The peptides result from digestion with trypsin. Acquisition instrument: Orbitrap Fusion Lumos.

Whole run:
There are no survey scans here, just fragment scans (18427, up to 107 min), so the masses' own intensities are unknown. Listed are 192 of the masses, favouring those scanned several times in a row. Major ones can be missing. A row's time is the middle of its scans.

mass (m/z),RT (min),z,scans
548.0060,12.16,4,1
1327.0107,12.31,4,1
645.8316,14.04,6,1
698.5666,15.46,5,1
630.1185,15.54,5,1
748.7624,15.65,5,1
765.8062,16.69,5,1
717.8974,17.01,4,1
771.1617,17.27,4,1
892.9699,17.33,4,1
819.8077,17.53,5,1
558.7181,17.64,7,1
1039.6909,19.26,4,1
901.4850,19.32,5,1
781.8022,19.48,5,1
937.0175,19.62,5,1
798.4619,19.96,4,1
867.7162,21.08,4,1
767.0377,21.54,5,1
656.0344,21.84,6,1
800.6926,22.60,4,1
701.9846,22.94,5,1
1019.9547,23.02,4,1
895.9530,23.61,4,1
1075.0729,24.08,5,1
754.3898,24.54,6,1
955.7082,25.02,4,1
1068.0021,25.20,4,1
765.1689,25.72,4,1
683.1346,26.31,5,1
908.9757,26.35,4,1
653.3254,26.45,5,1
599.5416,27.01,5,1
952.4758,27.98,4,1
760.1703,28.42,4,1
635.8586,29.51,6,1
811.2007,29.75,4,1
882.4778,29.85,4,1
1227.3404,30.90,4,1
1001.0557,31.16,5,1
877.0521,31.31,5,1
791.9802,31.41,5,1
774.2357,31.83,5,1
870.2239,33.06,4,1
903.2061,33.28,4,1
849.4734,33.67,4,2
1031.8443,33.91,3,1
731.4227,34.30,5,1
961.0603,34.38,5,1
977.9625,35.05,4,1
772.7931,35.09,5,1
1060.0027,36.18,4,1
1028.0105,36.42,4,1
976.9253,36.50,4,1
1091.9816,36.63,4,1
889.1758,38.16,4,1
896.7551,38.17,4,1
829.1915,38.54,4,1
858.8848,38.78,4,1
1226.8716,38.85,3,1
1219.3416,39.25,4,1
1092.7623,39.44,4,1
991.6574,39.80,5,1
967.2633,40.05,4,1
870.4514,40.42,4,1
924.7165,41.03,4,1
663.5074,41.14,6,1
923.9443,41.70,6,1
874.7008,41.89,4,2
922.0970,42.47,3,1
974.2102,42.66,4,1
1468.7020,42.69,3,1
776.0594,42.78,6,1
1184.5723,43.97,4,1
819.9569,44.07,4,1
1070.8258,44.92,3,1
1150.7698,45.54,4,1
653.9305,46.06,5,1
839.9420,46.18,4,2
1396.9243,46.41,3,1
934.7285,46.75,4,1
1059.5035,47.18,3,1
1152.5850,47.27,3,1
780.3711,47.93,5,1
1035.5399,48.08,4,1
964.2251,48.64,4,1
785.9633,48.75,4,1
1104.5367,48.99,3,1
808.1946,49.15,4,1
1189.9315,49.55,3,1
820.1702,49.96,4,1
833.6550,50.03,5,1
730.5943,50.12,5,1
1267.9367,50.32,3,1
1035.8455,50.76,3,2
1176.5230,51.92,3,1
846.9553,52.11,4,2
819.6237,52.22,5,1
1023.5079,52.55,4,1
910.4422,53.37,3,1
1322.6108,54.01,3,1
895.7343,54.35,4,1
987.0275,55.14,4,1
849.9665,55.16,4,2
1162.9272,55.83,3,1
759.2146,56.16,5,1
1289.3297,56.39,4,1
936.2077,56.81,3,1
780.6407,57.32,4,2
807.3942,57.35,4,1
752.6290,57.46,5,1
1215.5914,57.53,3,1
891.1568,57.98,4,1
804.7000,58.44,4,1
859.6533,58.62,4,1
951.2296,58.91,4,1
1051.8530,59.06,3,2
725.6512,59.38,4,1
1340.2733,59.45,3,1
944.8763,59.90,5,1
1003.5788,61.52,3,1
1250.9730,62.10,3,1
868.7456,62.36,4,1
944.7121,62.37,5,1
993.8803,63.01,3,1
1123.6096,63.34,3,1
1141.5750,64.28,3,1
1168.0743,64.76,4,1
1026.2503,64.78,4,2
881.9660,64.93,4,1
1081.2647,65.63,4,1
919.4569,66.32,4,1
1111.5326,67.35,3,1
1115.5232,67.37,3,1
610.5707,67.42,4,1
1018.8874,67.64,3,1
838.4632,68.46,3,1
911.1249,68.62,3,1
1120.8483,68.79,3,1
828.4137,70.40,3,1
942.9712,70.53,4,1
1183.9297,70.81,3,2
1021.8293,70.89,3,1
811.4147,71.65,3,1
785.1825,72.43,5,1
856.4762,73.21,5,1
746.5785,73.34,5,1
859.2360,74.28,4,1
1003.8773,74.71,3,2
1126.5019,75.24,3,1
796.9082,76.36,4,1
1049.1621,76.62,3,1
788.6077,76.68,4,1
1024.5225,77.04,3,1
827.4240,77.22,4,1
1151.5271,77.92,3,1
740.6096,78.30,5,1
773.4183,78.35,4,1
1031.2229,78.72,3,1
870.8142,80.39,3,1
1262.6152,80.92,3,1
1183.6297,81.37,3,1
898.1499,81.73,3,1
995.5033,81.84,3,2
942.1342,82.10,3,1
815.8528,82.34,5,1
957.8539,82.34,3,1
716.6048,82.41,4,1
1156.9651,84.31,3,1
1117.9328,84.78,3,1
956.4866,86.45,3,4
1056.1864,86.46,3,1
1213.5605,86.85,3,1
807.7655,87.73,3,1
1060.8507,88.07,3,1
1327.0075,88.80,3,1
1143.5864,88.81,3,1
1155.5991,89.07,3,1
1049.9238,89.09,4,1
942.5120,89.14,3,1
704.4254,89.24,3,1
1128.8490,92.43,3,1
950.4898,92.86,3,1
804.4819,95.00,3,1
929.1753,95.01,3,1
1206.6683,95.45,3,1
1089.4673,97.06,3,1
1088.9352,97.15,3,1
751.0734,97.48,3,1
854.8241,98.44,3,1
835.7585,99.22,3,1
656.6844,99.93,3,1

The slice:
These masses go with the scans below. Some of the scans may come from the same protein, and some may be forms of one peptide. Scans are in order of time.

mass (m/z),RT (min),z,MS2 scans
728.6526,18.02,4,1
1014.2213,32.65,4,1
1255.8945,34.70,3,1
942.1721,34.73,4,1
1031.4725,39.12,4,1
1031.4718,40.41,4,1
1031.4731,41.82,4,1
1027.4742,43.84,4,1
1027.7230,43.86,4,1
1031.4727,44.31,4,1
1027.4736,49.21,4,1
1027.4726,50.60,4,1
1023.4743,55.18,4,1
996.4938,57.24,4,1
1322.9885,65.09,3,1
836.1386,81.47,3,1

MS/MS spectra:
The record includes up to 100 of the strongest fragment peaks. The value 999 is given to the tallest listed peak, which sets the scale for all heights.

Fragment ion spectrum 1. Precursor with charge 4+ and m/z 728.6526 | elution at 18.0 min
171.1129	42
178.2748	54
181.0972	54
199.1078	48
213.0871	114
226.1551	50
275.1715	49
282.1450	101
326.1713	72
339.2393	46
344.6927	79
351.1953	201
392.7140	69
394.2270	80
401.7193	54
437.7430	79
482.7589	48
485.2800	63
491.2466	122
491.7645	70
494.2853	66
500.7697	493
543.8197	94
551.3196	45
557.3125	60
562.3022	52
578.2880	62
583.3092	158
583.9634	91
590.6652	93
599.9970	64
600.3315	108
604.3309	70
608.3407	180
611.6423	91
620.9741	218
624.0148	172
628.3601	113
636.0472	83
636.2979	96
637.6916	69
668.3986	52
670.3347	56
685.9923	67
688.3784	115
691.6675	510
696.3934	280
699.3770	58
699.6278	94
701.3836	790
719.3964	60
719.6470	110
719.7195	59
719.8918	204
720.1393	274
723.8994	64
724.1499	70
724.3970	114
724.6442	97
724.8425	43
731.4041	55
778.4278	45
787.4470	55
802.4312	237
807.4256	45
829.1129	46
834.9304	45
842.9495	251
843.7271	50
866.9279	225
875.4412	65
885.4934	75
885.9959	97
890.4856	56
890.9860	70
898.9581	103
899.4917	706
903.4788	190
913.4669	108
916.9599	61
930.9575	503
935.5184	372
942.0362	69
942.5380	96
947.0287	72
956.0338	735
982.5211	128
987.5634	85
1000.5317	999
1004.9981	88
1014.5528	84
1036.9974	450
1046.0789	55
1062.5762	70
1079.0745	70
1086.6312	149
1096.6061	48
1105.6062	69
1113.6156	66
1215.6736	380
Leading candidate: KPLPDHVSIVEPKDEILPTTPISEQK via the M+1 peak (confidence 90%)
Marked peaks: internal-PT-CO 171.1129, internal-PT-H2O 181.0972, internal-PT 199.1078, internal-PD 213.0871, b2 226.1551, y2 275.1715, internal-LPD 326.1713, b3 339.2393, b6²⁺ 344.6927, y6²⁺ 351.1953, y7-H2O²⁺ 392.7140, b7²⁺ 394.2270, y7²⁺ 401.7193, b8²⁺ 437.7430, b9-H2O²⁺ 485.2800, y4 491.2466, y9-H2O²⁺ 491.7645, b9²⁺ 494.2853, y9²⁺ 500.7697, b10²⁺ 543.8197, b5 551.3196, y10²⁺ 557.3125, b15³⁺ 562.3022, internal-PKDEI 583.3092, b16³⁺ 599.9970, b16³⁺ 13C 600.3315, y5 604.3309, b11²⁺ 608.3407, b17³⁺ 637.6916, b6 688.3784, internal-PKDEIL 696.3934, y6 701.3836, precursor-H2O⁴⁺ 723.8994, precursor-NH3⁴⁺ 724.1499, precursor-NH3⁴⁺ 13C 724.3970, precursor-NH3⁴⁺ 13C2 724.6442, b14²⁺ 778.4278, b7 787.4470, y7 802.4312, b15²⁺ 842.9495, b16-H2O²⁺ 890.4856, b16-NH3²⁺ 890.9860, b16²⁺ 899.4917, y8 903.4788, b17-H2O²⁺ 947.0287, b17²⁺ 956.0338, y9-H2O 982.5211, b9 987.5634, y9 1000.5317, b19-H2O²⁺ 1046.0789, y19²⁺ 1062.5762, b10 1086.6312, b20²⁺ 1105.6062, y10 1113.6156, b11 1215.6736

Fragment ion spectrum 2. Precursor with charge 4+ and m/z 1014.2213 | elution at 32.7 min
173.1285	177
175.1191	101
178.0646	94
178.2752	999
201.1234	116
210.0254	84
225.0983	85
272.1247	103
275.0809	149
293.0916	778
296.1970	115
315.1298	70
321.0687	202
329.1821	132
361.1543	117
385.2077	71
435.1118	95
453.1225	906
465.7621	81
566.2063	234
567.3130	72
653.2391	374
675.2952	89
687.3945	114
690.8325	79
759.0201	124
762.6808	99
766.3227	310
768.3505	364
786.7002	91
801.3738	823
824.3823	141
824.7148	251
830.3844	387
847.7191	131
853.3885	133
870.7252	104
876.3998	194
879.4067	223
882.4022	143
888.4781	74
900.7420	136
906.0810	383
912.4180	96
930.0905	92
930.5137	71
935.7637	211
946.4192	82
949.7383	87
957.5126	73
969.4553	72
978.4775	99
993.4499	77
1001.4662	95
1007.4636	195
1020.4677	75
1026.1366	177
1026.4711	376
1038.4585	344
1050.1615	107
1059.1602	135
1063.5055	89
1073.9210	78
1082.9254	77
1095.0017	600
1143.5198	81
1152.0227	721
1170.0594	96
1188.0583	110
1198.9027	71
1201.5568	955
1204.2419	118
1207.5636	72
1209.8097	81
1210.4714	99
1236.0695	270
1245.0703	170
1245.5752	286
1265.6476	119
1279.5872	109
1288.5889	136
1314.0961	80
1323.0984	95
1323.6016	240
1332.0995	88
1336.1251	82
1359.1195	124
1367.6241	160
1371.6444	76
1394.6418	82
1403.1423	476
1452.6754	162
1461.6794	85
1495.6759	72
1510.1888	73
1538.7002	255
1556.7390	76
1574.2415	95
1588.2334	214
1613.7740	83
Leading candidate: SVIHHLTAASSEM[Oxidation]DEEHGQLNVSSSAAVDGVIISLC[Carbamidomethyl]C[Carbamidomethyl]N (confidence 98%)
Marked peaks: internal-IS-CO 173.1285, internal-IS 201.1234, internal-VDG 272.1247, y2-H2O 275.0809, y2 293.0916, internal-C[Carbamidomethyl]C[Carbamidomethyl] 321.0687, internal-SAAV 329.1821, internal-SLC[Carbamidomethyl] 361.1543, internal-DGVI 385.2077, y3-H2O 435.1118, y3 453.1225, b9²⁺ 465.7621, y4 566.2063, y5 653.2391, b6 687.3945, b13²⁺ 690.8325, y6 766.3227, b21³⁺ 768.3505, b22³⁺ 801.3738, b23³⁺ 830.3844, y7 879.4067, b9 930.5137, b27³⁺ 935.7637, y8 978.4775, b30³⁺ 1026.1366, b30³⁺ 13C 1026.4711, b19²⁺ 1038.4585, b31³⁺ 1059.1602, b20²⁺ 1095.0017, b21²⁺ 1152.0227, b22²⁺ 1201.5568, b23-H2O²⁺ 1236.0695, b23²⁺ 1245.0703, b23²⁺ 13C 1245.5752, b24-H2O²⁺ 1279.5872, b24²⁺ 1288.5889, b25-H2O²⁺ 1323.0984, b25-NH3²⁺ 1323.6016, b25²⁺ 1332.0995, b26-NH3²⁺ 1359.1195, b26²⁺ 1367.6241, b27²⁺ 1403.1423, b28²⁺ 1452.6754, y14-NH3 1461.6794, b14 1495.6759, b29²⁺ 1510.1888, b30²⁺ 1538.7002, b31²⁺ 1588.2334

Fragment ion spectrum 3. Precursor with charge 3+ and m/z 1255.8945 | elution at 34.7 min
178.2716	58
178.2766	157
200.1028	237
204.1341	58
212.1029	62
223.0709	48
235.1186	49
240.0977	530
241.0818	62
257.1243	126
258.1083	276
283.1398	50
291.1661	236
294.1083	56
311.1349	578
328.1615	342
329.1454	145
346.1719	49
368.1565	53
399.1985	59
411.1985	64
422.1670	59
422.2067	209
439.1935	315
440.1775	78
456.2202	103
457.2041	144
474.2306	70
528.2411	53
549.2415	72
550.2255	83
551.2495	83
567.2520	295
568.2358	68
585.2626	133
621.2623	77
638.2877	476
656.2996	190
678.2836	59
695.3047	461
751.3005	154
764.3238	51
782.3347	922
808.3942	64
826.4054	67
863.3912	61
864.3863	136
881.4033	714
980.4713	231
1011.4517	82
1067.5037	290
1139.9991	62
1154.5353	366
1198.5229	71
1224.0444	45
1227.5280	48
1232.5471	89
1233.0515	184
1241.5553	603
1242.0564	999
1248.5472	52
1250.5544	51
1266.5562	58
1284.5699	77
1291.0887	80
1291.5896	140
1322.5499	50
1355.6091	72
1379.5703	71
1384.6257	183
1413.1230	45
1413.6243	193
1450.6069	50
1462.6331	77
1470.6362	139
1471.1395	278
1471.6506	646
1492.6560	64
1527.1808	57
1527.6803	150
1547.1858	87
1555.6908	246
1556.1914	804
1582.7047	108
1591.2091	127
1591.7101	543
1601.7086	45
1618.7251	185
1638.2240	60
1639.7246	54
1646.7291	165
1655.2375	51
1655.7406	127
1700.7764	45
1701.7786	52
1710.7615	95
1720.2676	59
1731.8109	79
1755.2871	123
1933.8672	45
Leading candidate: EQAQQAGLDDEVPHGQESDLFSETSSVVSGSEMSGK (confidence 99%)
Marked peaks: internal-QA 200.1028, y2 204.1341, internal-PH 235.1186, b2-H2O 240.0977, b2-NH3 241.0818, internal-QQ 257.1243, b2 258.1083, y3 291.1661, b3-H2O 311.1349, internal-QAQ 328.1615, b3 329.1454, internal-AQQA 399.1985, y4 422.2067, b4-H2O 439.1935, b4-NH3 440.1775, internal-QAQQ 456.2202, b4 457.2041, internal-PHGQE 549.2415, y5 551.2495, b5-H2O 567.2520, b5-NH3 568.2358, b5 585.2626, y6 638.2877, b6 656.2996, y7 695.3047, y8-H2O 764.3238, y8 782.3347, b8-H2O 808.3942, b8 826.4054, y9-H2O 863.3912, y9 881.4033, y10 980.4713, y11 1067.5037, y12 1154.5353, y24-H2O²⁺ 1232.5471, y24-NH3²⁺ 1233.0515, y24²⁺ 1241.5553, y24²⁺ 13C 1242.0564, b12-H2O 1266.5562, b12 1284.5699, y25²⁺ 1291.0887, y25²⁺ 13C 1291.5896, y26²⁺ 1355.6091, y14 1384.6257, y27²⁺ 1413.1230, y28²⁺ 1470.6362, y28²⁺ 13C 1471.1395, y15 1471.6506, y29²⁺ 1527.1808, b29-NH3²⁺ 1527.6803, y30-NH3²⁺ 1547.1858, y30²⁺ 1555.6908, b30-NH3²⁺ 1556.1914, y31-NH3²⁺ 1582.7047, y31²⁺ 1591.2091, y16-NH3 1601.7086, y16 1618.7251, y32-NH3²⁺ 1646.7291, y32²⁺ 1655.2375, y32²⁺ 13C 1655.7406, y33-NH3²⁺ 1710.7615, y17 1731.8109, y19 1933.8672

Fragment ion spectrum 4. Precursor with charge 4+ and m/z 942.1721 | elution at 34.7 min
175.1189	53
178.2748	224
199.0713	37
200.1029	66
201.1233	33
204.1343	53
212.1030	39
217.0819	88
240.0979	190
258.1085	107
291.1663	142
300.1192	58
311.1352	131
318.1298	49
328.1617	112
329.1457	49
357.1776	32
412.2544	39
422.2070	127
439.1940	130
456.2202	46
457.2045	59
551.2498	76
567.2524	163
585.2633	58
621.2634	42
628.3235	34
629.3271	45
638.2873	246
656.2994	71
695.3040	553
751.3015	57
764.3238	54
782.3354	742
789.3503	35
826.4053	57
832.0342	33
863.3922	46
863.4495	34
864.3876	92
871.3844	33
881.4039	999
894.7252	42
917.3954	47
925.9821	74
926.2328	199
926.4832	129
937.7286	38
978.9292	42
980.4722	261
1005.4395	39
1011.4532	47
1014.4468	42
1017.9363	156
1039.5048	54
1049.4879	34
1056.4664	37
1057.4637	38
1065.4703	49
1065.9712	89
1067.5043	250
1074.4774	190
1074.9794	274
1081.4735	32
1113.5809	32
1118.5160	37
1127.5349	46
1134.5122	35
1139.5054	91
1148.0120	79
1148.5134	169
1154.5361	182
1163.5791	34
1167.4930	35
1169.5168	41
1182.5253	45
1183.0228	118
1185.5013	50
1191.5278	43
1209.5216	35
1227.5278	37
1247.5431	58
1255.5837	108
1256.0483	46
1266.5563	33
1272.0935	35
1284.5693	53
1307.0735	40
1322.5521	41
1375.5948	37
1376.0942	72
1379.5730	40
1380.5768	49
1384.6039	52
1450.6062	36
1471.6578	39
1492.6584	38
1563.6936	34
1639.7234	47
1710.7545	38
Same neutral mass as scan 3, at another charge and at about the same time. The peaks in common include scan 3's y6, y7, y8, y9, y10, y11, y12 and y15.
Leading candidate: EQAQQAGLDDEVPHGQESDLFSETSSVVSGSEMSGK (confidence 99%)
Marked peaks: internal-ES-H2O 199.0713, internal-QA 200.1029, y2 204.1343, internal-ES 217.0819, b2-H2O 240.0979, b2 258.1085, y3 291.1663, internal-SET-H2O 300.1192, b3-H2O 311.1352, internal-SET 318.1298, internal-QAQ 328.1617, b3 329.1457, internal-AGLD 357.1776, y4 422.2070, b4-H2O 439.1940, internal-QAQQ 456.2202, b4 457.2045, y5 551.2498, b5-H2O 567.2524, b5 585.2633, y6 638.2873, b6 656.2994, y7 695.3040, y8-H2O 764.3238, y8 782.3354, b8 826.4053, y9-H2O 863.3922, y9 881.4039, y10 980.4722, b19²⁺ 1017.9363, y11-H2O 1049.4879, b10 1056.4664, b10 13C 1057.4637, b20-H2O²⁺ 1065.4703, b20-NH3²⁺ 1065.9712, y11 1067.5043, b20²⁺ 1074.4774, b20²⁺ 13C 1074.9794, b21-NH3²⁺ 1139.5054, b21²⁺ 1148.0120, b21²⁺ 13C 1148.5134, y12 1154.5361, b11-H2O 1167.4930, b22-H2O²⁺ 1182.5253, b22-NH3²⁺ 1183.0228, b11 1185.5013, b22²⁺ 1191.5278, b23-NH3²⁺ 1247.5431, y13 1255.5837, b23²⁺ 1256.0483, b12-H2O 1266.5563, b12 1284.5693, y15 1471.6578, y33-NH3²⁺ 1710.7545

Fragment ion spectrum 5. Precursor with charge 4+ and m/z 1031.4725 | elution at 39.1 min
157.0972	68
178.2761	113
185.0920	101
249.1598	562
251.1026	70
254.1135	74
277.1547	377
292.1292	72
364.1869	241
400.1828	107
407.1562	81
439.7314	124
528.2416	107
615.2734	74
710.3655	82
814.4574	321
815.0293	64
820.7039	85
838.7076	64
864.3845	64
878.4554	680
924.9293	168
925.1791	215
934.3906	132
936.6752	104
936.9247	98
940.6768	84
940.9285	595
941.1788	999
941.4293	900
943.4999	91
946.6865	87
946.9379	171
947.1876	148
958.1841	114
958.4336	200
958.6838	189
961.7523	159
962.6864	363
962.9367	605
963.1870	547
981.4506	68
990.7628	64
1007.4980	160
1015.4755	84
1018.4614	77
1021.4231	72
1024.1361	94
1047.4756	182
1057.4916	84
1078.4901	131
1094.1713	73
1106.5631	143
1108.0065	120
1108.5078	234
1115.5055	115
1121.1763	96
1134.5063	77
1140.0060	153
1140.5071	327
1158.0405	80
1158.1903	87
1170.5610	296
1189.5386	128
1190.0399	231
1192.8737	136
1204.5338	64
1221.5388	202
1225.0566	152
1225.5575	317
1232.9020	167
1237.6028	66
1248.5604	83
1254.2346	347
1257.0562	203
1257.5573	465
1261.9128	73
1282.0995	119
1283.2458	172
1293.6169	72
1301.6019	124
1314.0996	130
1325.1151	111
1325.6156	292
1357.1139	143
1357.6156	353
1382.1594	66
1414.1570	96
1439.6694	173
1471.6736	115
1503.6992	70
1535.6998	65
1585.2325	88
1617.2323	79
Leading candidate: LYSPSSQQYQDISIAYGEHLM[Oxidation]QEHMYEPAGLM[Oxidation]FAR (confidence 85%)
Marked peaks: a2 249.1598, b2 277.1547, internal-AYG 292.1292, b3 364.1869, internal-PSSQ 400.1828, internal-YQD 407.1562, y8²⁺ 439.7314, internal-PSSQQ 528.2416, y6 710.3655, y8-CH4SO 814.4574, y8 878.4554, y32⁴⁺ 940.6768, b24³⁺ 941.4293, y9-CH4SO 943.4999, y9 1007.4980, precursor-CH4SO⁴⁺ 1015.4755, y10-CH4SO 1106.5631, y19-CH4SO²⁺ 1108.0065, y19-CH4SO²⁺ 13C 1108.5078, y19²⁺ 1140.0060, y19²⁺ 13C 1140.5071, y10 1170.5610, y20-CH4SO²⁺ 1189.5386, y20-CH4SO²⁺ 13C 1190.0399, y20²⁺ 1221.5388, y21-CH4SO²⁺ 1225.0566, y21-CH4SO²⁺ 13C 1225.5575, y11-CH4SO 1237.6028, y21²⁺ 1257.0562, y21²⁺ 13C 1257.5573, y11 1301.6019, y23-CH4SO²⁺ 1325.1151, y23-CH4SO²⁺ 13C 1325.6156, y23²⁺ 1357.1139, y23²⁺ 13C 1357.6156, y13-CH4SO 1503.6992

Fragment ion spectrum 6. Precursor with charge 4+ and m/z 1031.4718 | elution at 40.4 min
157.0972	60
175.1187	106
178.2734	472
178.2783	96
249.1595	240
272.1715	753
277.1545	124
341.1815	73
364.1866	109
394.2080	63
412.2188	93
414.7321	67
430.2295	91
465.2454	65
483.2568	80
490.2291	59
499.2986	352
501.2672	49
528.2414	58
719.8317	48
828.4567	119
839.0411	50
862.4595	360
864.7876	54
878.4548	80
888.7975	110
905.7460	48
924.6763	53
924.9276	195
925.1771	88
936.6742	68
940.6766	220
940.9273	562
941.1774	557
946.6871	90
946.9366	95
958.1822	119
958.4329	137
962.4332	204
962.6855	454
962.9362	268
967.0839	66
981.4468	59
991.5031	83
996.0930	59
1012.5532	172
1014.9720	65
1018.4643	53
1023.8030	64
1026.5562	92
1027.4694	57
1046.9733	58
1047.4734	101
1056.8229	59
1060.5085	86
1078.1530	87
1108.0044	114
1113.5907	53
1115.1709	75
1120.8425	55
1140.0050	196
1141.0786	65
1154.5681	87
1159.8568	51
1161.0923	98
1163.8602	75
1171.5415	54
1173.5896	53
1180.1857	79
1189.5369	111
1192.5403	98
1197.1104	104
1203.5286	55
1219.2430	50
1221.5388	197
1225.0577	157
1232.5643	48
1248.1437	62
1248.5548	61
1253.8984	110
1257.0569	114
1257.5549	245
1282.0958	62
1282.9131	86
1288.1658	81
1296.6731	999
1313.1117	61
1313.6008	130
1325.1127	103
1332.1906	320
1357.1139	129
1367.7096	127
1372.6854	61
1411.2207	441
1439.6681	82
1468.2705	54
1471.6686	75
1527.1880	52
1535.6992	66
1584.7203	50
The same precursor as scan 5. A modification may sit on another residue here, which would move the fragments between the two sites. Shared peaks include scan 5's b2, b3, y19²⁺, y20²⁺, y21²⁺, y23²⁺ and y32⁴⁺.
Leading candidate: LYSPSSQQYQDISIAYGEHLM[Oxidation]QEHM[Oxidation]YEPAGLMFAR (confidence 98%)
Marked peaks: y1 175.1187, a2 249.1595, b2 277.1545, b3 364.1866, y12²⁺ 719.8317, y8 862.4595, y32⁴⁺ 940.6766, y32⁴⁺ 13C 940.9273, y32⁴⁺ 13C2 941.1774, y33⁴⁺ 962.4332, y33⁴⁺ 13C 962.6855, y33⁴⁺ 13C2 962.9362, y9 991.5031, y17-CH4SO²⁺ 1014.9720, y26³⁺ 1023.8030, y17²⁺ 1046.9733, y17²⁺ 13C 1047.4734, y27³⁺ 1078.1530, y19-CH4SO²⁺ 1108.0044, y28³⁺ 1120.8425, y19²⁺ 1140.0050, y10 1154.5681, y20-CH4SO²⁺ 1189.5369, y30³⁺ 1192.5403, y20²⁺ 1221.5388, y21-CH4SO²⁺ 1225.0577, y32³⁺ 1253.8984, y21²⁺ 1257.0569, y21²⁺ 13C 1257.5549, y33³⁺ 1282.9131, y22²⁺ 1313.6008, y23-CH4SO²⁺ 1325.1127, y23²⁺ 1357.1139

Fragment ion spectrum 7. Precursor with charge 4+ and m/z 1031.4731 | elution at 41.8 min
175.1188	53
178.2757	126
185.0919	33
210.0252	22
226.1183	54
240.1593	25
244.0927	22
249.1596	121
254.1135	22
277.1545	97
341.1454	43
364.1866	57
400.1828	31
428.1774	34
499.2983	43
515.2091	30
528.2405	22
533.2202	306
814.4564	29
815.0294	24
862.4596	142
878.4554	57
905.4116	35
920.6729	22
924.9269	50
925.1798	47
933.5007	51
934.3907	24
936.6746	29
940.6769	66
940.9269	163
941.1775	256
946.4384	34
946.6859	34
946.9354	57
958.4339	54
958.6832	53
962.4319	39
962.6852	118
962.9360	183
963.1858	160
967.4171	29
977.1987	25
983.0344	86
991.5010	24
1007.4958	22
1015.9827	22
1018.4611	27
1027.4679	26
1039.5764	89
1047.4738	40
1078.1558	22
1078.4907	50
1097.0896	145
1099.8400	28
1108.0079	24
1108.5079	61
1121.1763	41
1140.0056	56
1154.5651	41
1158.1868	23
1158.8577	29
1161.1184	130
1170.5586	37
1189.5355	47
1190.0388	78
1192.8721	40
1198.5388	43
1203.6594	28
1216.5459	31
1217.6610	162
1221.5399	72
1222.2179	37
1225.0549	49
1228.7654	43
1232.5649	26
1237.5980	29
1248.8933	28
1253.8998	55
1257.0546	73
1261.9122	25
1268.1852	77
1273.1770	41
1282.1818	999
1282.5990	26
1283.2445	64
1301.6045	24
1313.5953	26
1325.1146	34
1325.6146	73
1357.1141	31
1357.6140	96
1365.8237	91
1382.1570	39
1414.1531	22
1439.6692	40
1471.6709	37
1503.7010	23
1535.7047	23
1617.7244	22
The same precursor as scan 5, but 3 min later. A modification may sit on another residue here, which would move the fragments between the two sites. Recurring here: that scan's b2, b3, y11, y19²⁺, y20²⁺, y21²⁺, y23²⁺ and y32⁴⁺.
Leading candidate: LYSPSSQQYQDISIAYGEHLM[Oxidation]QEHM[Oxidation]YEPAGLMFAR (confidence 80%); LYSPSSQQYQDISIAYGEHLM[Oxidation]QEHMYEPAGLM[Oxidation]FAR (confidence 5%)
Too few site-determining ions to place the modification firmly.
Marked peaks (best match): y1 175.1188, a2 249.1596, b2 277.1545, b3 364.1866, y8 862.4596, y32⁴⁺ 940.6769, y32⁴⁺ 13C 940.9269, y32⁴⁺ 13C2 941.1775, y33⁴⁺ 962.4319, y33⁴⁺ 13C 962.6852, y33⁴⁺ 13C2 962.9360, y33⁴⁺ 13C3 963.1858, y9 991.5010, y27³⁺ 1078.1558, y27³⁺ 13C 1078.4907, y19-CH4SO²⁺ 1108.0079, y19-CH4SO²⁺ 13C 1108.5079, y19²⁺ 1140.0056, y10 1154.5651, y20-CH4SO²⁺ 1189.5355, y20-CH4SO²⁺ 13C 1190.0388, y20²⁺ 1221.5399, y21-CH4SO²⁺ 1225.0549, y11-CH4SO 1237.5980, y32³⁺ 1253.8998, y21²⁺ 1257.0546, y11 1301.6045, y22²⁺ 1313.5953, y23-CH4SO²⁺ 1325.1146, y23-CH4SO²⁺ 13C 1325.6146, y23²⁺ 1357.1141, y23²⁺ 13C 1357.6140, y13-CH4SO 1503.7010

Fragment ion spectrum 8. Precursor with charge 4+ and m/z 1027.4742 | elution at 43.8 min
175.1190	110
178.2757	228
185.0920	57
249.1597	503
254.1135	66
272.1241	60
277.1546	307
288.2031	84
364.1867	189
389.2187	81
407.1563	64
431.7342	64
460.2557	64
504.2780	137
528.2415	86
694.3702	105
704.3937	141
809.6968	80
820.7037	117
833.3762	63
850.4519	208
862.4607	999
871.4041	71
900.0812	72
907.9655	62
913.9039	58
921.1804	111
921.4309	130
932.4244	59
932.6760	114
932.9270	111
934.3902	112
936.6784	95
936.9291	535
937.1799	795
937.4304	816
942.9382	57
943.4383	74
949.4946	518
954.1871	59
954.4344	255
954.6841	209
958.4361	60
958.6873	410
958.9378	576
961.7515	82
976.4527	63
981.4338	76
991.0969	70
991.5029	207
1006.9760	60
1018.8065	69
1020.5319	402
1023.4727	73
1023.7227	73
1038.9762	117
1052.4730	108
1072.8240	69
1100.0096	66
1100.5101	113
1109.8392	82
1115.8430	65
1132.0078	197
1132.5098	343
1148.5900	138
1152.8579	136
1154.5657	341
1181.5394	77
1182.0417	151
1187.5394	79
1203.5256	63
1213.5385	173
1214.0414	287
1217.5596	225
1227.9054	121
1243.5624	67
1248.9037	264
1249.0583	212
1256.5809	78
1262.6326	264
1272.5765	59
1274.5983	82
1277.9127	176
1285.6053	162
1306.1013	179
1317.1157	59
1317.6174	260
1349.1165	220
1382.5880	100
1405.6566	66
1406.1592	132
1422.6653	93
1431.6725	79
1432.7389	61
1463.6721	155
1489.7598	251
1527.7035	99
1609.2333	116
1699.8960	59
Compared with scan 6, the neutral mass is about 15.99 Da lighter. The peaks in common include scan 6's b2, b3, y1, y8, y9 and y10. Moved by the same mass, divided by the ion's charge: scan 6's y17²⁺ to 1038.9762, y19²⁺ to 1132.0078, y20²⁺ to 1213.5385, y21²⁺ to 1249.0583, y23²⁺ to 1349.1165.
Leading candidate: LYSPSSQQYQDISIAYGEHLM[Oxidation]QEHMYEPAGLMFAR (confidence 98%)
Marked peaks: y1 175.1190, a2 249.1597, internal-SPS-H2O 254.1135, internal-SPS 272.1241, b2 277.1546, b3 364.1867, internal-YQD 407.1563, y8²⁺ 431.7342, internal-PSSQQ 528.2415, y6 694.3702, y8 862.4607, y15²⁺ 913.9039, y32⁴⁺ 936.6784, y33⁴⁺ 958.4361, y9 991.5029, y17-CH4SO²⁺ 1006.9760, y17²⁺ 1038.9762, y27³⁺ 1072.8240, y19-CH4SO²⁺ 1100.0096, y19-CH4SO²⁺ 13C 1100.5101, y19²⁺ 1132.0078, y19²⁺ 13C 1132.5098, y10 1154.5657, y20-CH4SO²⁺ 1181.5394, y20-CH4SO²⁺ 13C 1182.0417, y20²⁺ 1213.5385, y20²⁺ 13C 1214.0414, y21²⁺ 1249.0583, y11 1285.6053, y23-CH4SO²⁺ 1317.1157, y23²⁺ 1349.1165, y24²⁺ 1405.6566, y24²⁺ 13C 1406.1592, y12 1422.6653

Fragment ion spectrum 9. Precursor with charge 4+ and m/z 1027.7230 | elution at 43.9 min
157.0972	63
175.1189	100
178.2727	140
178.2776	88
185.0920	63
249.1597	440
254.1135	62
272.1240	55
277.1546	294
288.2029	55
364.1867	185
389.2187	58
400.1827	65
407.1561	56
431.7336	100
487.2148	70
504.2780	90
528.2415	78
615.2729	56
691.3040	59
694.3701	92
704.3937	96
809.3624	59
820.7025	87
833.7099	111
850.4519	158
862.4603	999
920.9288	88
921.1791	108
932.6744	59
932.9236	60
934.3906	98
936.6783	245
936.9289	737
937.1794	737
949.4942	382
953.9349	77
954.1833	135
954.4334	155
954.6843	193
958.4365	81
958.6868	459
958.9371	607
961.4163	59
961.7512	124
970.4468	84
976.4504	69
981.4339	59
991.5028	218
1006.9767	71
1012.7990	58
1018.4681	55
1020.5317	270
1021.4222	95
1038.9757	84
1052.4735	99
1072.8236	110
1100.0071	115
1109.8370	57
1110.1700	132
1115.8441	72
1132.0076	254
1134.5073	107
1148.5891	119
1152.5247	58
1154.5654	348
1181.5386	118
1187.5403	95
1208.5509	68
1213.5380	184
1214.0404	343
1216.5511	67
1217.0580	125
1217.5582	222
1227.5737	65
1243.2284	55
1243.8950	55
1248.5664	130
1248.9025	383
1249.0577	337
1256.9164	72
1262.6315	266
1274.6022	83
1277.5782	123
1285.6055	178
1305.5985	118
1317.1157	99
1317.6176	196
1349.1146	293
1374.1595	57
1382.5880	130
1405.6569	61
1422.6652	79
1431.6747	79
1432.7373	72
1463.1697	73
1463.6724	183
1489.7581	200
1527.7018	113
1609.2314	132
Leading candidate: LYSPSSQQYQDISIAYGEHLM[Oxidation]QEHMYEPAGLMFAR via the M+1 peak (confidence 70%); LYSPSSQQYQ[Deamidated]DISIAYGEHLM[Oxidation]QEHMYEPAGLMFAR (confidence 15%)
A deamidated peptide is hard to tell from a heavier isotope of the unmodified one.
Marked peaks (best match): y1 175.1189, a2 249.1597, internal-SPS-H2O 254.1135, internal-SPS 272.1240, b2 277.1546, b3 364.1867, internal-PSSQ 400.1827, internal-YQD 407.1561, y8²⁺ 431.7336, internal-PSSQQ 528.2415, internal-PSSQQY 691.3040, y6 694.3701, y20³⁺ 809.3624, y8 862.4603, y32⁴⁺ 936.6783, y32⁴⁺ 13C 936.9289, y32⁴⁺ 13C2 937.1794, y33⁴⁺ 958.4365, y33⁴⁺ 13C 958.6868, y33⁴⁺ 13C2 958.9371, y16²⁺ 970.4468, y9 991.5028, y17-CH4SO²⁺ 1006.9767, y26³⁺ 1018.4681, y17²⁺ 1038.9757, y27³⁺ 1072.8236, y19-CH4SO²⁺ 1100.0071, y19²⁺ 1132.0076, y10 1154.5654, y20-CH4SO²⁺ 1181.5386, y20²⁺ 1213.5380, y20²⁺ 13C 1214.0404, y21-CH4SO²⁺ 1217.0580, y21-CH4SO²⁺ 13C 1217.5582, y32³⁺ 1248.5664, y32³⁺ 13C 1248.9025, y21²⁺ 1249.0577, y33³⁺ 1277.5782, y11 1285.6055, y22²⁺ 1305.5985, y23-CH4SO²⁺ 1317.1157, y23-CH4SO²⁺ 13C 1317.6176, y23²⁺ 1349.1146, y24²⁺ 1405.6569, y12 1422.6652, y25²⁺ 1463.1697, y25²⁺ 13C 1463.6724

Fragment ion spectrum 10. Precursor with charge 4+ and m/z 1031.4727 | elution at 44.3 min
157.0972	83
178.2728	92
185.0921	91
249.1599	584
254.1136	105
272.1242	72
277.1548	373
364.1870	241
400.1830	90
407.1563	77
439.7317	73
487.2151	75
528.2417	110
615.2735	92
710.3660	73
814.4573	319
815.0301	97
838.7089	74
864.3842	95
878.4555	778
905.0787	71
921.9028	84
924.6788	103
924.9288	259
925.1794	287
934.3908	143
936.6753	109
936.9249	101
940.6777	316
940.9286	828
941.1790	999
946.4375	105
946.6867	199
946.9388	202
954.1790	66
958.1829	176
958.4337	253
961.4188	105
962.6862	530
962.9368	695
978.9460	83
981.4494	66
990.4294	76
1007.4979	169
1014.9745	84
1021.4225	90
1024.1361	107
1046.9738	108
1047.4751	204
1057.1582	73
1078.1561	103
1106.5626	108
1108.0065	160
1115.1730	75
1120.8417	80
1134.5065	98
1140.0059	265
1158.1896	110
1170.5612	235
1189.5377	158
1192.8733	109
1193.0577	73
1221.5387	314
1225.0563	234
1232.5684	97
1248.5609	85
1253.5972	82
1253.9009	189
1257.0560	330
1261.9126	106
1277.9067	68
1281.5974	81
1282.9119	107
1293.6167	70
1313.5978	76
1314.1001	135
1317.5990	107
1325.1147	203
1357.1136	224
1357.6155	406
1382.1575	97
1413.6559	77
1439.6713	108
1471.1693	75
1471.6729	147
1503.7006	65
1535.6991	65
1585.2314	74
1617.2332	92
Same precursor as scan 5, but 5 min later. A modification may sit on another residue here, which would move the fragments between the two sites. The peaks in common include that scan's y8²⁺, y9, y10, y19²⁺, y20²⁺, y21²⁺, y23²⁺ and y32⁴⁺.
Leading candidate: LYSPSSQQYQDISIAYGEHLMQEHM[Oxidation]YEPAGLM[Oxidation]FAR (confidence 90%); LYSPSSQQYQDISIAYGEHLM[Oxidation]QEHMYEPAGLM[Oxidation]FAR (confidence 5%)
Too few site-determining ions to place the modification firmly.
Marked peaks (best match): a2 249.1599, internal-SPS-H2O 254.1136, internal-SPS 272.1242, b2 277.1548, b3 364.1870, internal-PSSQ 400.1830, internal-YQD 407.1563, y8²⁺ 439.7317, internal-PSSQQ 528.2417, y6 710.3660, y8-CH4SO 814.4573, y8 878.4555, y23³⁺ 905.0787, y15²⁺ 921.9028, y32⁴⁺ 940.6777, y32⁴⁺ 13C 940.9286, y32⁴⁺ 13C2 941.1790, y9 1007.4979, y17-CH4SO²⁺ 1014.9745, y17²⁺ 1046.9738, y17²⁺ 13C 1047.4751, y27³⁺ 1078.1561, y10-CH4SO 1106.5626, y19-CH4SO²⁺ 1108.0065, y28³⁺ 1120.8417, y19²⁺ 1140.0059, y10 1170.5612, y20-CH4SO²⁺ 1189.5377, y20²⁺ 1221.5387, y21-CH4SO²⁺ 1225.0563, y11-CH4SO 1253.5972, y32³⁺ 1253.9009, y21²⁺ 1257.0560, y22-CH4SO²⁺ 1281.5974, y33³⁺ 1282.9119, y22²⁺ 1313.5978, y22²⁺ 13C 1314.1001, y11 1317.5990, y23-CH4SO²⁺ 1325.1147, y23²⁺ 1357.1136, y23²⁺ 13C 1357.6155, y24²⁺ 1413.6559, y25²⁺ 1471.1693, y25²⁺ 13C 1471.6729

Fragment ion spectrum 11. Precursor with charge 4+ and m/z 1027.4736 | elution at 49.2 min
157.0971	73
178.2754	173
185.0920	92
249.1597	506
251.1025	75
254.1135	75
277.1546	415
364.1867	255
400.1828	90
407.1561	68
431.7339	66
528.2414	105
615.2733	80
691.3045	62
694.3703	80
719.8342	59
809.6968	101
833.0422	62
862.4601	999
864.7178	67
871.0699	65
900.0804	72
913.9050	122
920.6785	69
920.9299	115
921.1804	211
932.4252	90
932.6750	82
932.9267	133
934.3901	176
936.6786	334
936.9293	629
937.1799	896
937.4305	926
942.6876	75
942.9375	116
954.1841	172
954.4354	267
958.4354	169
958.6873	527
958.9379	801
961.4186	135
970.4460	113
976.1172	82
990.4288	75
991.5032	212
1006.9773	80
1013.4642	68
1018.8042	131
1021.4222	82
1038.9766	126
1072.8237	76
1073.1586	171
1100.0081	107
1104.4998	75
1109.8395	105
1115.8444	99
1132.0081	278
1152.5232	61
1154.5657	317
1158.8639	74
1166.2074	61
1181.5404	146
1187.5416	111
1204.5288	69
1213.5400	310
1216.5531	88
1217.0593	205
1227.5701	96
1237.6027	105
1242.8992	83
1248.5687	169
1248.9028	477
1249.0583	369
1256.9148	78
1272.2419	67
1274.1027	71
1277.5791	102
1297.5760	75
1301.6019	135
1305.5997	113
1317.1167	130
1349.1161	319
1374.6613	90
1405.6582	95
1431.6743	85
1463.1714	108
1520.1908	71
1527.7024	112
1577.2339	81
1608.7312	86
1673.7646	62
The same precursor as scan 8, but 5 min later. A modification may sit on another residue here, which would move the fragments between the two sites. Recurring here: that scan's y19²⁺, y20²⁺, y21²⁺, y23²⁺, y24²⁺, y27³⁺, y32⁴⁺ and y33⁴⁺.
Leading candidate: LYSPSSQQYQDISIAYGEHLMQEHM[Oxidation]YEPAGLMFAR (confidence 98%)
Marked peaks: internal-SP-CO 157.0971, internal-SP 185.0920, a2 249.1597, internal-YS 251.1025, b2 277.1546, b3 364.1867, internal-PSSQ 400.1828, internal-YQD 407.1561, y8²⁺ 431.7339, internal-PSSQQ 528.2414, internal-PSSQQY 691.3045, y6 694.3703, y12²⁺ 719.8342, y21³⁺ 833.0422, y8 862.4601, y15²⁺ 913.9050, y32⁴⁺ 936.6786, y32⁴⁺ 13C 936.9293, y32⁴⁺ 13C2 937.1799, y32⁴⁺ 13C3 937.4305, y33⁴⁺ 958.4354, y33⁴⁺ 13C 958.6873, y33⁴⁺ 13C2 958.9379, y16²⁺ 970.4460, y9 991.5032, y17-CH4SO²⁺ 1006.9773, y17²⁺ 1038.9766, y27³⁺ 1072.8237, y27³⁺ 13C 1073.1586, y19-CH4SO²⁺ 1100.0081, y19²⁺ 1132.0081, y10 1154.5657, y20-CH4SO²⁺ 1181.5404, y20-H2O²⁺ 1204.5288, y20²⁺ 1213.5400, y21-CH4SO²⁺ 1217.0593, y11-CH4SO 1237.6027, y32³⁺ 1248.5687, y32³⁺ 13C 1248.9028, y21²⁺ 1249.0583, y33³⁺ 1277.5791, b11 1297.5760, y11 1301.6019, y22²⁺ 1305.5997, y23-CH4SO²⁺ 1317.1167, y23²⁺ 1349.1161, y12-CH4SO 1374.6613, y24²⁺ 1405.6582, y25²⁺ 1463.1714, y27²⁺ 1608.7312

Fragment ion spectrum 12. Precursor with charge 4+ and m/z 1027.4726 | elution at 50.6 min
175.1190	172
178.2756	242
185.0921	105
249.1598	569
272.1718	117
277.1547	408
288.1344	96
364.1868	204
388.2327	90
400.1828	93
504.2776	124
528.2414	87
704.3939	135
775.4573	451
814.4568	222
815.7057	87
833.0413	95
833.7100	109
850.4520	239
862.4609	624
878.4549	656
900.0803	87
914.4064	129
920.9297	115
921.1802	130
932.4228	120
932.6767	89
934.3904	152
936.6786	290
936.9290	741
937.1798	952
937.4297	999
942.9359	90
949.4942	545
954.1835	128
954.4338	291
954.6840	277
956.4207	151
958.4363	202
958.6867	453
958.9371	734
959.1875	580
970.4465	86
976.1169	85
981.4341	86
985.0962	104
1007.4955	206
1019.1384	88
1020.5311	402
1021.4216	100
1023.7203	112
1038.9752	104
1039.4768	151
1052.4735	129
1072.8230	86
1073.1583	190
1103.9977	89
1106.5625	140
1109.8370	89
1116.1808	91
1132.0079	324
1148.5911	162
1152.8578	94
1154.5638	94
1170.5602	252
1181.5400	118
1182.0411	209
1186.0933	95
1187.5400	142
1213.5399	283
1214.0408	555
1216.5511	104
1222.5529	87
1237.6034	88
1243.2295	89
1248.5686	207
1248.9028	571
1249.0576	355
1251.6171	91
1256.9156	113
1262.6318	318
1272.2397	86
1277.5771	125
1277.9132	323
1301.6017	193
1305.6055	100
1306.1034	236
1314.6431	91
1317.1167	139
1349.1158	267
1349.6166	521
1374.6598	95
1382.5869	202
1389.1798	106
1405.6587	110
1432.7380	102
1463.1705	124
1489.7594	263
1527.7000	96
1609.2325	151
The same precursor as scan 11. A modification may sit on another residue here, which would move the fragments between the two sites. Shared peaks include scan 11's y23²⁺, y24²⁺, y25²⁺, y27³⁺, y32³⁺, y32⁴⁺, y33³⁺ and y33⁴⁺.
Leading candidate: LYSPSSQQYQDISIAYGEHLMQEHMYEPAGLM[Oxidation]FAR (confidence 98%)
Marked peaks: y1 175.1190, a2 249.1598, b2 277.1547, b3 364.1868, internal-PSSQ 400.1828, internal-PSSQQ 528.2414, y8-CH4SO 814.4568, y21³⁺ 833.0413, y8 878.4549, y32⁴⁺ 936.6786, y32⁴⁺ 13C 936.9290, y32⁴⁺ 13C2 937.1798, y32⁴⁺ 13C3 937.4297, y33⁴⁺ 958.4363, y33⁴⁺ 13C 958.6867, y33⁴⁺ 13C2 958.9371, y33⁴⁺ 13C3 959.1875, y16²⁺ 970.4465, y9 1007.4955, y17²⁺ 1038.9752, y17²⁺ 13C 1039.4768, y27³⁺ 1072.8230, y27³⁺ 13C 1073.1583, y10-CH4SO 1106.5625, y19²⁺ 1132.0079, y10 1170.5602, y20-CH4SO²⁺ 1181.5400, y20-CH4SO²⁺ 13C 1182.0411, y20²⁺ 1213.5399, y20²⁺ 13C 1214.0408, y11-CH4SO 1237.6034, y32³⁺ 1248.5686, y32³⁺ 13C 1248.9028, y21²⁺ 1249.0576, y33³⁺ 1277.5771, y33³⁺ 13C 1277.9132, y11 1301.6017, y22²⁺ 1305.6055, y22²⁺ 13C 1306.1034, y23-CH4SO²⁺ 1317.1167, y23²⁺ 1349.1158, y23²⁺ 13C 1349.6166, y12-CH4SO 1374.6598, y24²⁺ 1405.6587, y25²⁺ 1463.1705

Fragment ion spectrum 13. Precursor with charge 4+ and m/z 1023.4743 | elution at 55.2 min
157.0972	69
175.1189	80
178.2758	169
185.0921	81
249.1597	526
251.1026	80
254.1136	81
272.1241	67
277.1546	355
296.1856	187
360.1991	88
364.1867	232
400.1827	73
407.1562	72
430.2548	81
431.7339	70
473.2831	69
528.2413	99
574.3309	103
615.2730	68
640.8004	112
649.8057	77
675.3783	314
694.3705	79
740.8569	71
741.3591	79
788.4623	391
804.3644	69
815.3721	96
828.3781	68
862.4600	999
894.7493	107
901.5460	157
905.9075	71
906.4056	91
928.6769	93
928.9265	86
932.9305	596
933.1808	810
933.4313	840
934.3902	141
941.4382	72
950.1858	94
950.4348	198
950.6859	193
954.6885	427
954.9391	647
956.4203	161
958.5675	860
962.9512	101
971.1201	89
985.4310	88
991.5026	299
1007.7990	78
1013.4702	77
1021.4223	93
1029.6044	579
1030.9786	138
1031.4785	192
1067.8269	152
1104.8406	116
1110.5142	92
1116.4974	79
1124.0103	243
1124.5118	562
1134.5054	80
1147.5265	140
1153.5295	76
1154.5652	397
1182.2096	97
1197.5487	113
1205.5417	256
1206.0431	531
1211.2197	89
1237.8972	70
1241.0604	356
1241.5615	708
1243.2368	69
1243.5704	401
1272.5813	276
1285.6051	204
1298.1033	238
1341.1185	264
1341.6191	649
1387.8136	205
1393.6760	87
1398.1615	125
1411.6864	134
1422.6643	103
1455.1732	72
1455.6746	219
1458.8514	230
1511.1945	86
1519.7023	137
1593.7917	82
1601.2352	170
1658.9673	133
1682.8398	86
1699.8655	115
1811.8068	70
Relative to scan 12, this peptide measures about 15.99 Da lighter. The peaks in common include scan 12's b2, b3 and y1. Moved by the same mass, divided by the ion's charge: scan 12's y8 to 862.4600, y9 to 991.5026, y10 to 1154.5652, y11 to 1285.6051, y17²⁺ to 1030.9786.
Leading candidate: LYSPSSQQYQDISIAYGEHLMQEHMYEPAGLMFAR (confidence 90%)
Marked peaks: y1 175.1189, a2 249.1597, internal-SPS-H2O 254.1136, internal-SPS 272.1241, b2 277.1546, b3 364.1867, internal-PSSQ 400.1827, internal-YQD 407.1562, y8²⁺ 431.7339, internal-PSSQQ 528.2413, y6 694.3705, y8 862.4600, y15²⁺ 905.9075, y15²⁺ 13C 906.4056, y9 991.5026, y17²⁺ 1030.9786, y17²⁺ 13C 1031.4785, y19²⁺ 1124.0103, y19²⁺ 13C 1124.5118, y10 1154.5652, b21-H2O²⁺ 1197.5487, y20²⁺ 1205.5417, y20²⁺ 13C 1206.0431, y21²⁺ 1241.0604, y21²⁺ 13C 1241.5615, y32³⁺ 1243.2368, y11 1285.6051, y23²⁺ 1341.1185, y23²⁺ 13C 1341.6191, y12 1422.6643, y25²⁺ 1455.1732, y25²⁺ 13C 1455.6746

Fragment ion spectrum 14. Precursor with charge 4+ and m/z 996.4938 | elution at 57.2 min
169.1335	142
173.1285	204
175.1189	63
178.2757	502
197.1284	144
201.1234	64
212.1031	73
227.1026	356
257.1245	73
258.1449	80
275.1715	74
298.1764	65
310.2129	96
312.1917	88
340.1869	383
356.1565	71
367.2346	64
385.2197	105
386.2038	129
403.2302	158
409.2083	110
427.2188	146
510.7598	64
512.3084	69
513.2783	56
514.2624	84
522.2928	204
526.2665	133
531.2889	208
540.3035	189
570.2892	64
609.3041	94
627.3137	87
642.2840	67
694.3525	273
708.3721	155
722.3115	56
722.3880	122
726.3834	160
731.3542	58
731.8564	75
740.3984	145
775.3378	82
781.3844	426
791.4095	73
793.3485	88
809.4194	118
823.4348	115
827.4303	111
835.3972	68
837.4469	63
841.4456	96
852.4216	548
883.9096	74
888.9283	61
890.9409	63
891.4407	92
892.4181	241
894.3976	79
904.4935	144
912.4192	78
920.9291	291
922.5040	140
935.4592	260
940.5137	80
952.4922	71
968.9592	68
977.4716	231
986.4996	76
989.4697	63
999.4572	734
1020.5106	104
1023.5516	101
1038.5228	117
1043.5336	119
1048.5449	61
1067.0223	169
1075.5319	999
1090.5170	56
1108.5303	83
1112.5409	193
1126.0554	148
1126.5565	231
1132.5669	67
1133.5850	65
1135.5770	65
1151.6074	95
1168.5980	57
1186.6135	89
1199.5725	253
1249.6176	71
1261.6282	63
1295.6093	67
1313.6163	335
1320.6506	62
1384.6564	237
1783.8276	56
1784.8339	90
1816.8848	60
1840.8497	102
Leading candidate: SLPEIWTLTYQQNSATPVLGPNSTANSIM[Oxidation]ASYQQQK (confidence 99%)
Marked peaks: internal-PV-CO 169.1335, a2 173.1285, internal-PV 197.1284, b2 201.1234, internal-PN 212.1031, internal-PE 227.1026, internal-QQ 257.1245, y2-NH3 258.1449, y2 275.1715, b3 298.1764, internal-PVL 310.2129, internal-LPE 340.1869, internal-GPNS 356.1565, internal-PVLG 367.2346, y3-H2O 385.2197, y3-NH3 386.2038, y3 403.2302, b4-H2O 409.2083, b4 427.2188, a5 512.3084, y4-H2O 513.2783, y4-NH3 514.2624, b5-H2O 522.2928, internal-PEIW 526.2665, y4 531.2889, b5 540.3035, internal-PEIWT 627.3137, y5 694.3525, b6-H2O 708.3721, b6 726.3834, internal-PEIWTL 740.3984, y6 781.3844, b7-H2O 809.4194, b7 827.4303, y7-NH3 835.3972, y7 852.4216, y16-NH3²⁺ 883.9096, y17-CH4SO²⁺ 888.9283, y16²⁺ 892.4181, y17-NH3²⁺ 912.4192, y17²⁺ 920.9291, b8-H2O 922.5040, y8-CH4SO 935.4592, b8 940.5137, y18-NH3²⁺ 968.9592, y18²⁺ 977.4716, y8 999.4572, b9-H2O 1023.5516, y20-CH4SO²⁺ 1043.5336, y9-CH4SO 1048.5449, y20-NH3²⁺ 1067.0223, y20²⁺ 1075.5319, y9 1112.5409, y21²⁺ 1126.0554, y21²⁺ 13C 1126.5565, y10-CH4SO 1135.5770, b10-H2O 1186.6135, y10 1199.5725, y11-CH4SO 1249.6176, y11-H2O 1295.6093, y11 1313.6163, y12-CH4SO 1320.6506, y12 1384.6564, y16 1783.8276, y16 13C 1784.8339, b16-NH3 1816.8848, y17 1840.8497

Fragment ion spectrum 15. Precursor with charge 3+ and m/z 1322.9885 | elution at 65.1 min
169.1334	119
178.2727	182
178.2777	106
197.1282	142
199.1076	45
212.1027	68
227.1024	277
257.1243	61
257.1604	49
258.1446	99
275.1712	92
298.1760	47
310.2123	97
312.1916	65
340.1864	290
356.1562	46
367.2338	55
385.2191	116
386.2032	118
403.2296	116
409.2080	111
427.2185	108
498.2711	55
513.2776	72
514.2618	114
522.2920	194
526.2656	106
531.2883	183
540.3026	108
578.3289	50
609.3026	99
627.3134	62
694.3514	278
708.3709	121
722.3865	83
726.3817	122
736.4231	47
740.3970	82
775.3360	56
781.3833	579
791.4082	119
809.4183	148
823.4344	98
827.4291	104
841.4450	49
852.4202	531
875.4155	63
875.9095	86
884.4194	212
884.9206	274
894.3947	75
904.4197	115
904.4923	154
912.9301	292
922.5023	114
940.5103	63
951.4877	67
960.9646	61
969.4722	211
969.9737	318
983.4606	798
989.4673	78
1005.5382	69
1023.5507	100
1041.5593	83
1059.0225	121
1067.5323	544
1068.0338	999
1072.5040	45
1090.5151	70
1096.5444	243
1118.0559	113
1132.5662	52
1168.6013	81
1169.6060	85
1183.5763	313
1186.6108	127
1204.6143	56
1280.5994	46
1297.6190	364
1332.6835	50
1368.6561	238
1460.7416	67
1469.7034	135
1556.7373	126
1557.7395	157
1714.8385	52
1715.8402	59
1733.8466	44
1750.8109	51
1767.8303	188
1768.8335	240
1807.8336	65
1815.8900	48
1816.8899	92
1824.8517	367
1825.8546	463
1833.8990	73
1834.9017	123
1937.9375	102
Relative to scan 14, this peptide measures about 16.00 Da lighter. Recurring here: scan 14's b7, b8, y2, y3, y4, y5, y6 and y7. Moved by the same mass: scan 14's y8 to 983.4606, y9 to 1096.5444, y10 to 1183.5763, y11 to 1297.6190, y12 to 1368.6561.
Leading candidate: SLPEIWTLTYQQNSATPVLGPNSTANSIMASYQQQK (confidence 99%)
Marked peaks: internal-PV-CO 169.1334, internal-PV 197.1282, internal-TP 199.1076, internal-PN 212.1027, internal-PE 227.1024, internal-QQ 257.1243, y2-H2O 257.1604, y2-NH3 258.1446, y2 275.1712, b3 298.1760, internal-PVL 310.2123, internal-LPE 340.1864, internal-GPNS 356.1562, internal-PVLG 367.2338, y3-H2O 385.2191, y3-NH3 386.2032, y3 403.2296, b4-H2O 409.2080, b4 427.2185, y4-H2O 513.2776, y4-NH3 514.2618, b5-H2O 522.2920, internal-PEIW 526.2656, y4 531.2883, b5 540.3026, internal-PVLGPN 578.3289, internal-PEIWT 627.3134, y5 694.3514, b6-H2O 708.3709, b6 726.3817, internal-PEIWTL 740.3970, y6 781.3833, b7-H2O 809.4183, b7 827.4291, y7 852.4202, y16-H2O²⁺ 875.4155, y16-NH3²⁺ 875.9095, y16²⁺ 884.4194, y16²⁺ 13C 884.9206, y17-NH3²⁺ 904.4197, y17²⁺ 912.9301, b8-H2O 922.5023, b8 940.5103, y18-NH3²⁺ 960.9646, y18²⁺ 969.4722, y18²⁺ 13C 969.9737, y8 983.4606, b9-H2O 1023.5507, b9 1041.5593, y20-NH3²⁺ 1059.0225, y20²⁺ 1067.5323, y20²⁺ 13C 1068.0338, y9 1096.5444, y21²⁺ 1118.0559, y10 1183.5763, b10-H2O 1186.6108, b10 1204.6143, y11-NH3 1280.5994, y11 1297.6190, b11 1332.6835, y12 1368.6561, b12 1460.7416, y13 1469.7034, y14 1556.7373, y14 13C 1557.7395, b15-H2O 1714.8385, b15-NH3 1715.8402, y16-NH3 1750.8109, y16 1767.8303, y16 13C 1768.8335, y17-NH3 1807.8336, b16-H2O 1815.8900, b16-H2O 13C 1816.8899, y17 1824.8517, y17 13C 1825.8546, b16 1833.8990, b16 13C 1834.9017, y18 1937.9375

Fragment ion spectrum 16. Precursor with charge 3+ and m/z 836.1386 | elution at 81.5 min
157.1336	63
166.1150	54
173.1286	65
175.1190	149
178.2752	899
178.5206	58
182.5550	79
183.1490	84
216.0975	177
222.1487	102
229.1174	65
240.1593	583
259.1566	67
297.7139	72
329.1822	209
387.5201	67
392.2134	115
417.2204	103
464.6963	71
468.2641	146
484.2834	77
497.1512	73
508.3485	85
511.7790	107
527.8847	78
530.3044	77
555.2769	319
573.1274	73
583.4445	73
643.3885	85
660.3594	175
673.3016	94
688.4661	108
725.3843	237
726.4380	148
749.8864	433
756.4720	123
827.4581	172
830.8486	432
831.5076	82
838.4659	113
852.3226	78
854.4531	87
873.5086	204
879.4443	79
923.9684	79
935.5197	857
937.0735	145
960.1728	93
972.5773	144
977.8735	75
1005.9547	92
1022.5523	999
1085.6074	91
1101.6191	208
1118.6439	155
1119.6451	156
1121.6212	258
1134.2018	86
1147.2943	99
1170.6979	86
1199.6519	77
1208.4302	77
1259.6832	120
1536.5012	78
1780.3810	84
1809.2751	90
Leading candidate: LQALNPAINSVALNKRLEGDTLR (confidence 60%)
Marked peaks: y1 175.1190, b9 935.5197, b10 1022.5523, b21-NH3²⁺ 1101.6191, b11 1121.6212

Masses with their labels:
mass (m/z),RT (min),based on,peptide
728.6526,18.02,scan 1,KPLPDHVSIVEPKDEILPTTPISEQK via the M+1 peak
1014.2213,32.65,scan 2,SVIHHLTAASSEM[Oxidation]DEEHGQLNVSSSAAVDGVIISLC[Carbamidomethyl]C[Carbamidomethyl]N
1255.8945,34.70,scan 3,EQAQQAGLDDEVPHGQESDLFSETSSVVSGSEMSGK
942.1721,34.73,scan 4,EQAQQAGLDDEVPHGQESDLFSETSSVVSGSEMSGK
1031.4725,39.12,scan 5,LYSPSSQQYQDISIAYGEHLM[Oxidation]QEHMYEPAGLM[Oxidation]FAR
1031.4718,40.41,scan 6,LYSPSSQQYQDISIAYGEHLM[Oxidation]QEHM[Oxidation]YEPAGLMFAR
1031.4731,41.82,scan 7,LYSPSSQQYQDISIAYGEHLM[Oxidation]QEHM[Oxidation]YEPAGLMFAR (site uncertain)
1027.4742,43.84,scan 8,LYSPSSQQYQDISIAYGEHLM[Oxidation]QEHMYEPAGLMFAR
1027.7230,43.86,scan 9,LYSPSSQQYQDISIAYGEHLM[Oxidation]QEHMYEPAGLMFAR via the M+1 peak (uncertain)
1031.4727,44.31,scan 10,LYSPSSQQYQDISIAYGEHLMQEHM[Oxidation]YEPAGLM[Oxidation]FAR (site uncertain)
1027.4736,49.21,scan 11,LYSPSSQQYQDISIAYGEHLMQEHM[Oxidation]YEPAGLMFAR
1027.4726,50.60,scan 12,LYSPSSQQYQDISIAYGEHLMQEHMYEPAGLM[Oxidation]FAR
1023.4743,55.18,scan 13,LYSPSSQQYQDISIAYGEHLMQEHMYEPAGLMFAR
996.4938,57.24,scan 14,SLPEIWTLTYQQNSATPVLGPNSTANSIM[Oxidation]ASYQQQK
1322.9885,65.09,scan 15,SLPEIWTLTYQQNSATPVLGPNSTANSIMASYQQQK
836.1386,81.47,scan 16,LQALNPAINSVALNKRLEGDTLR (uncertain)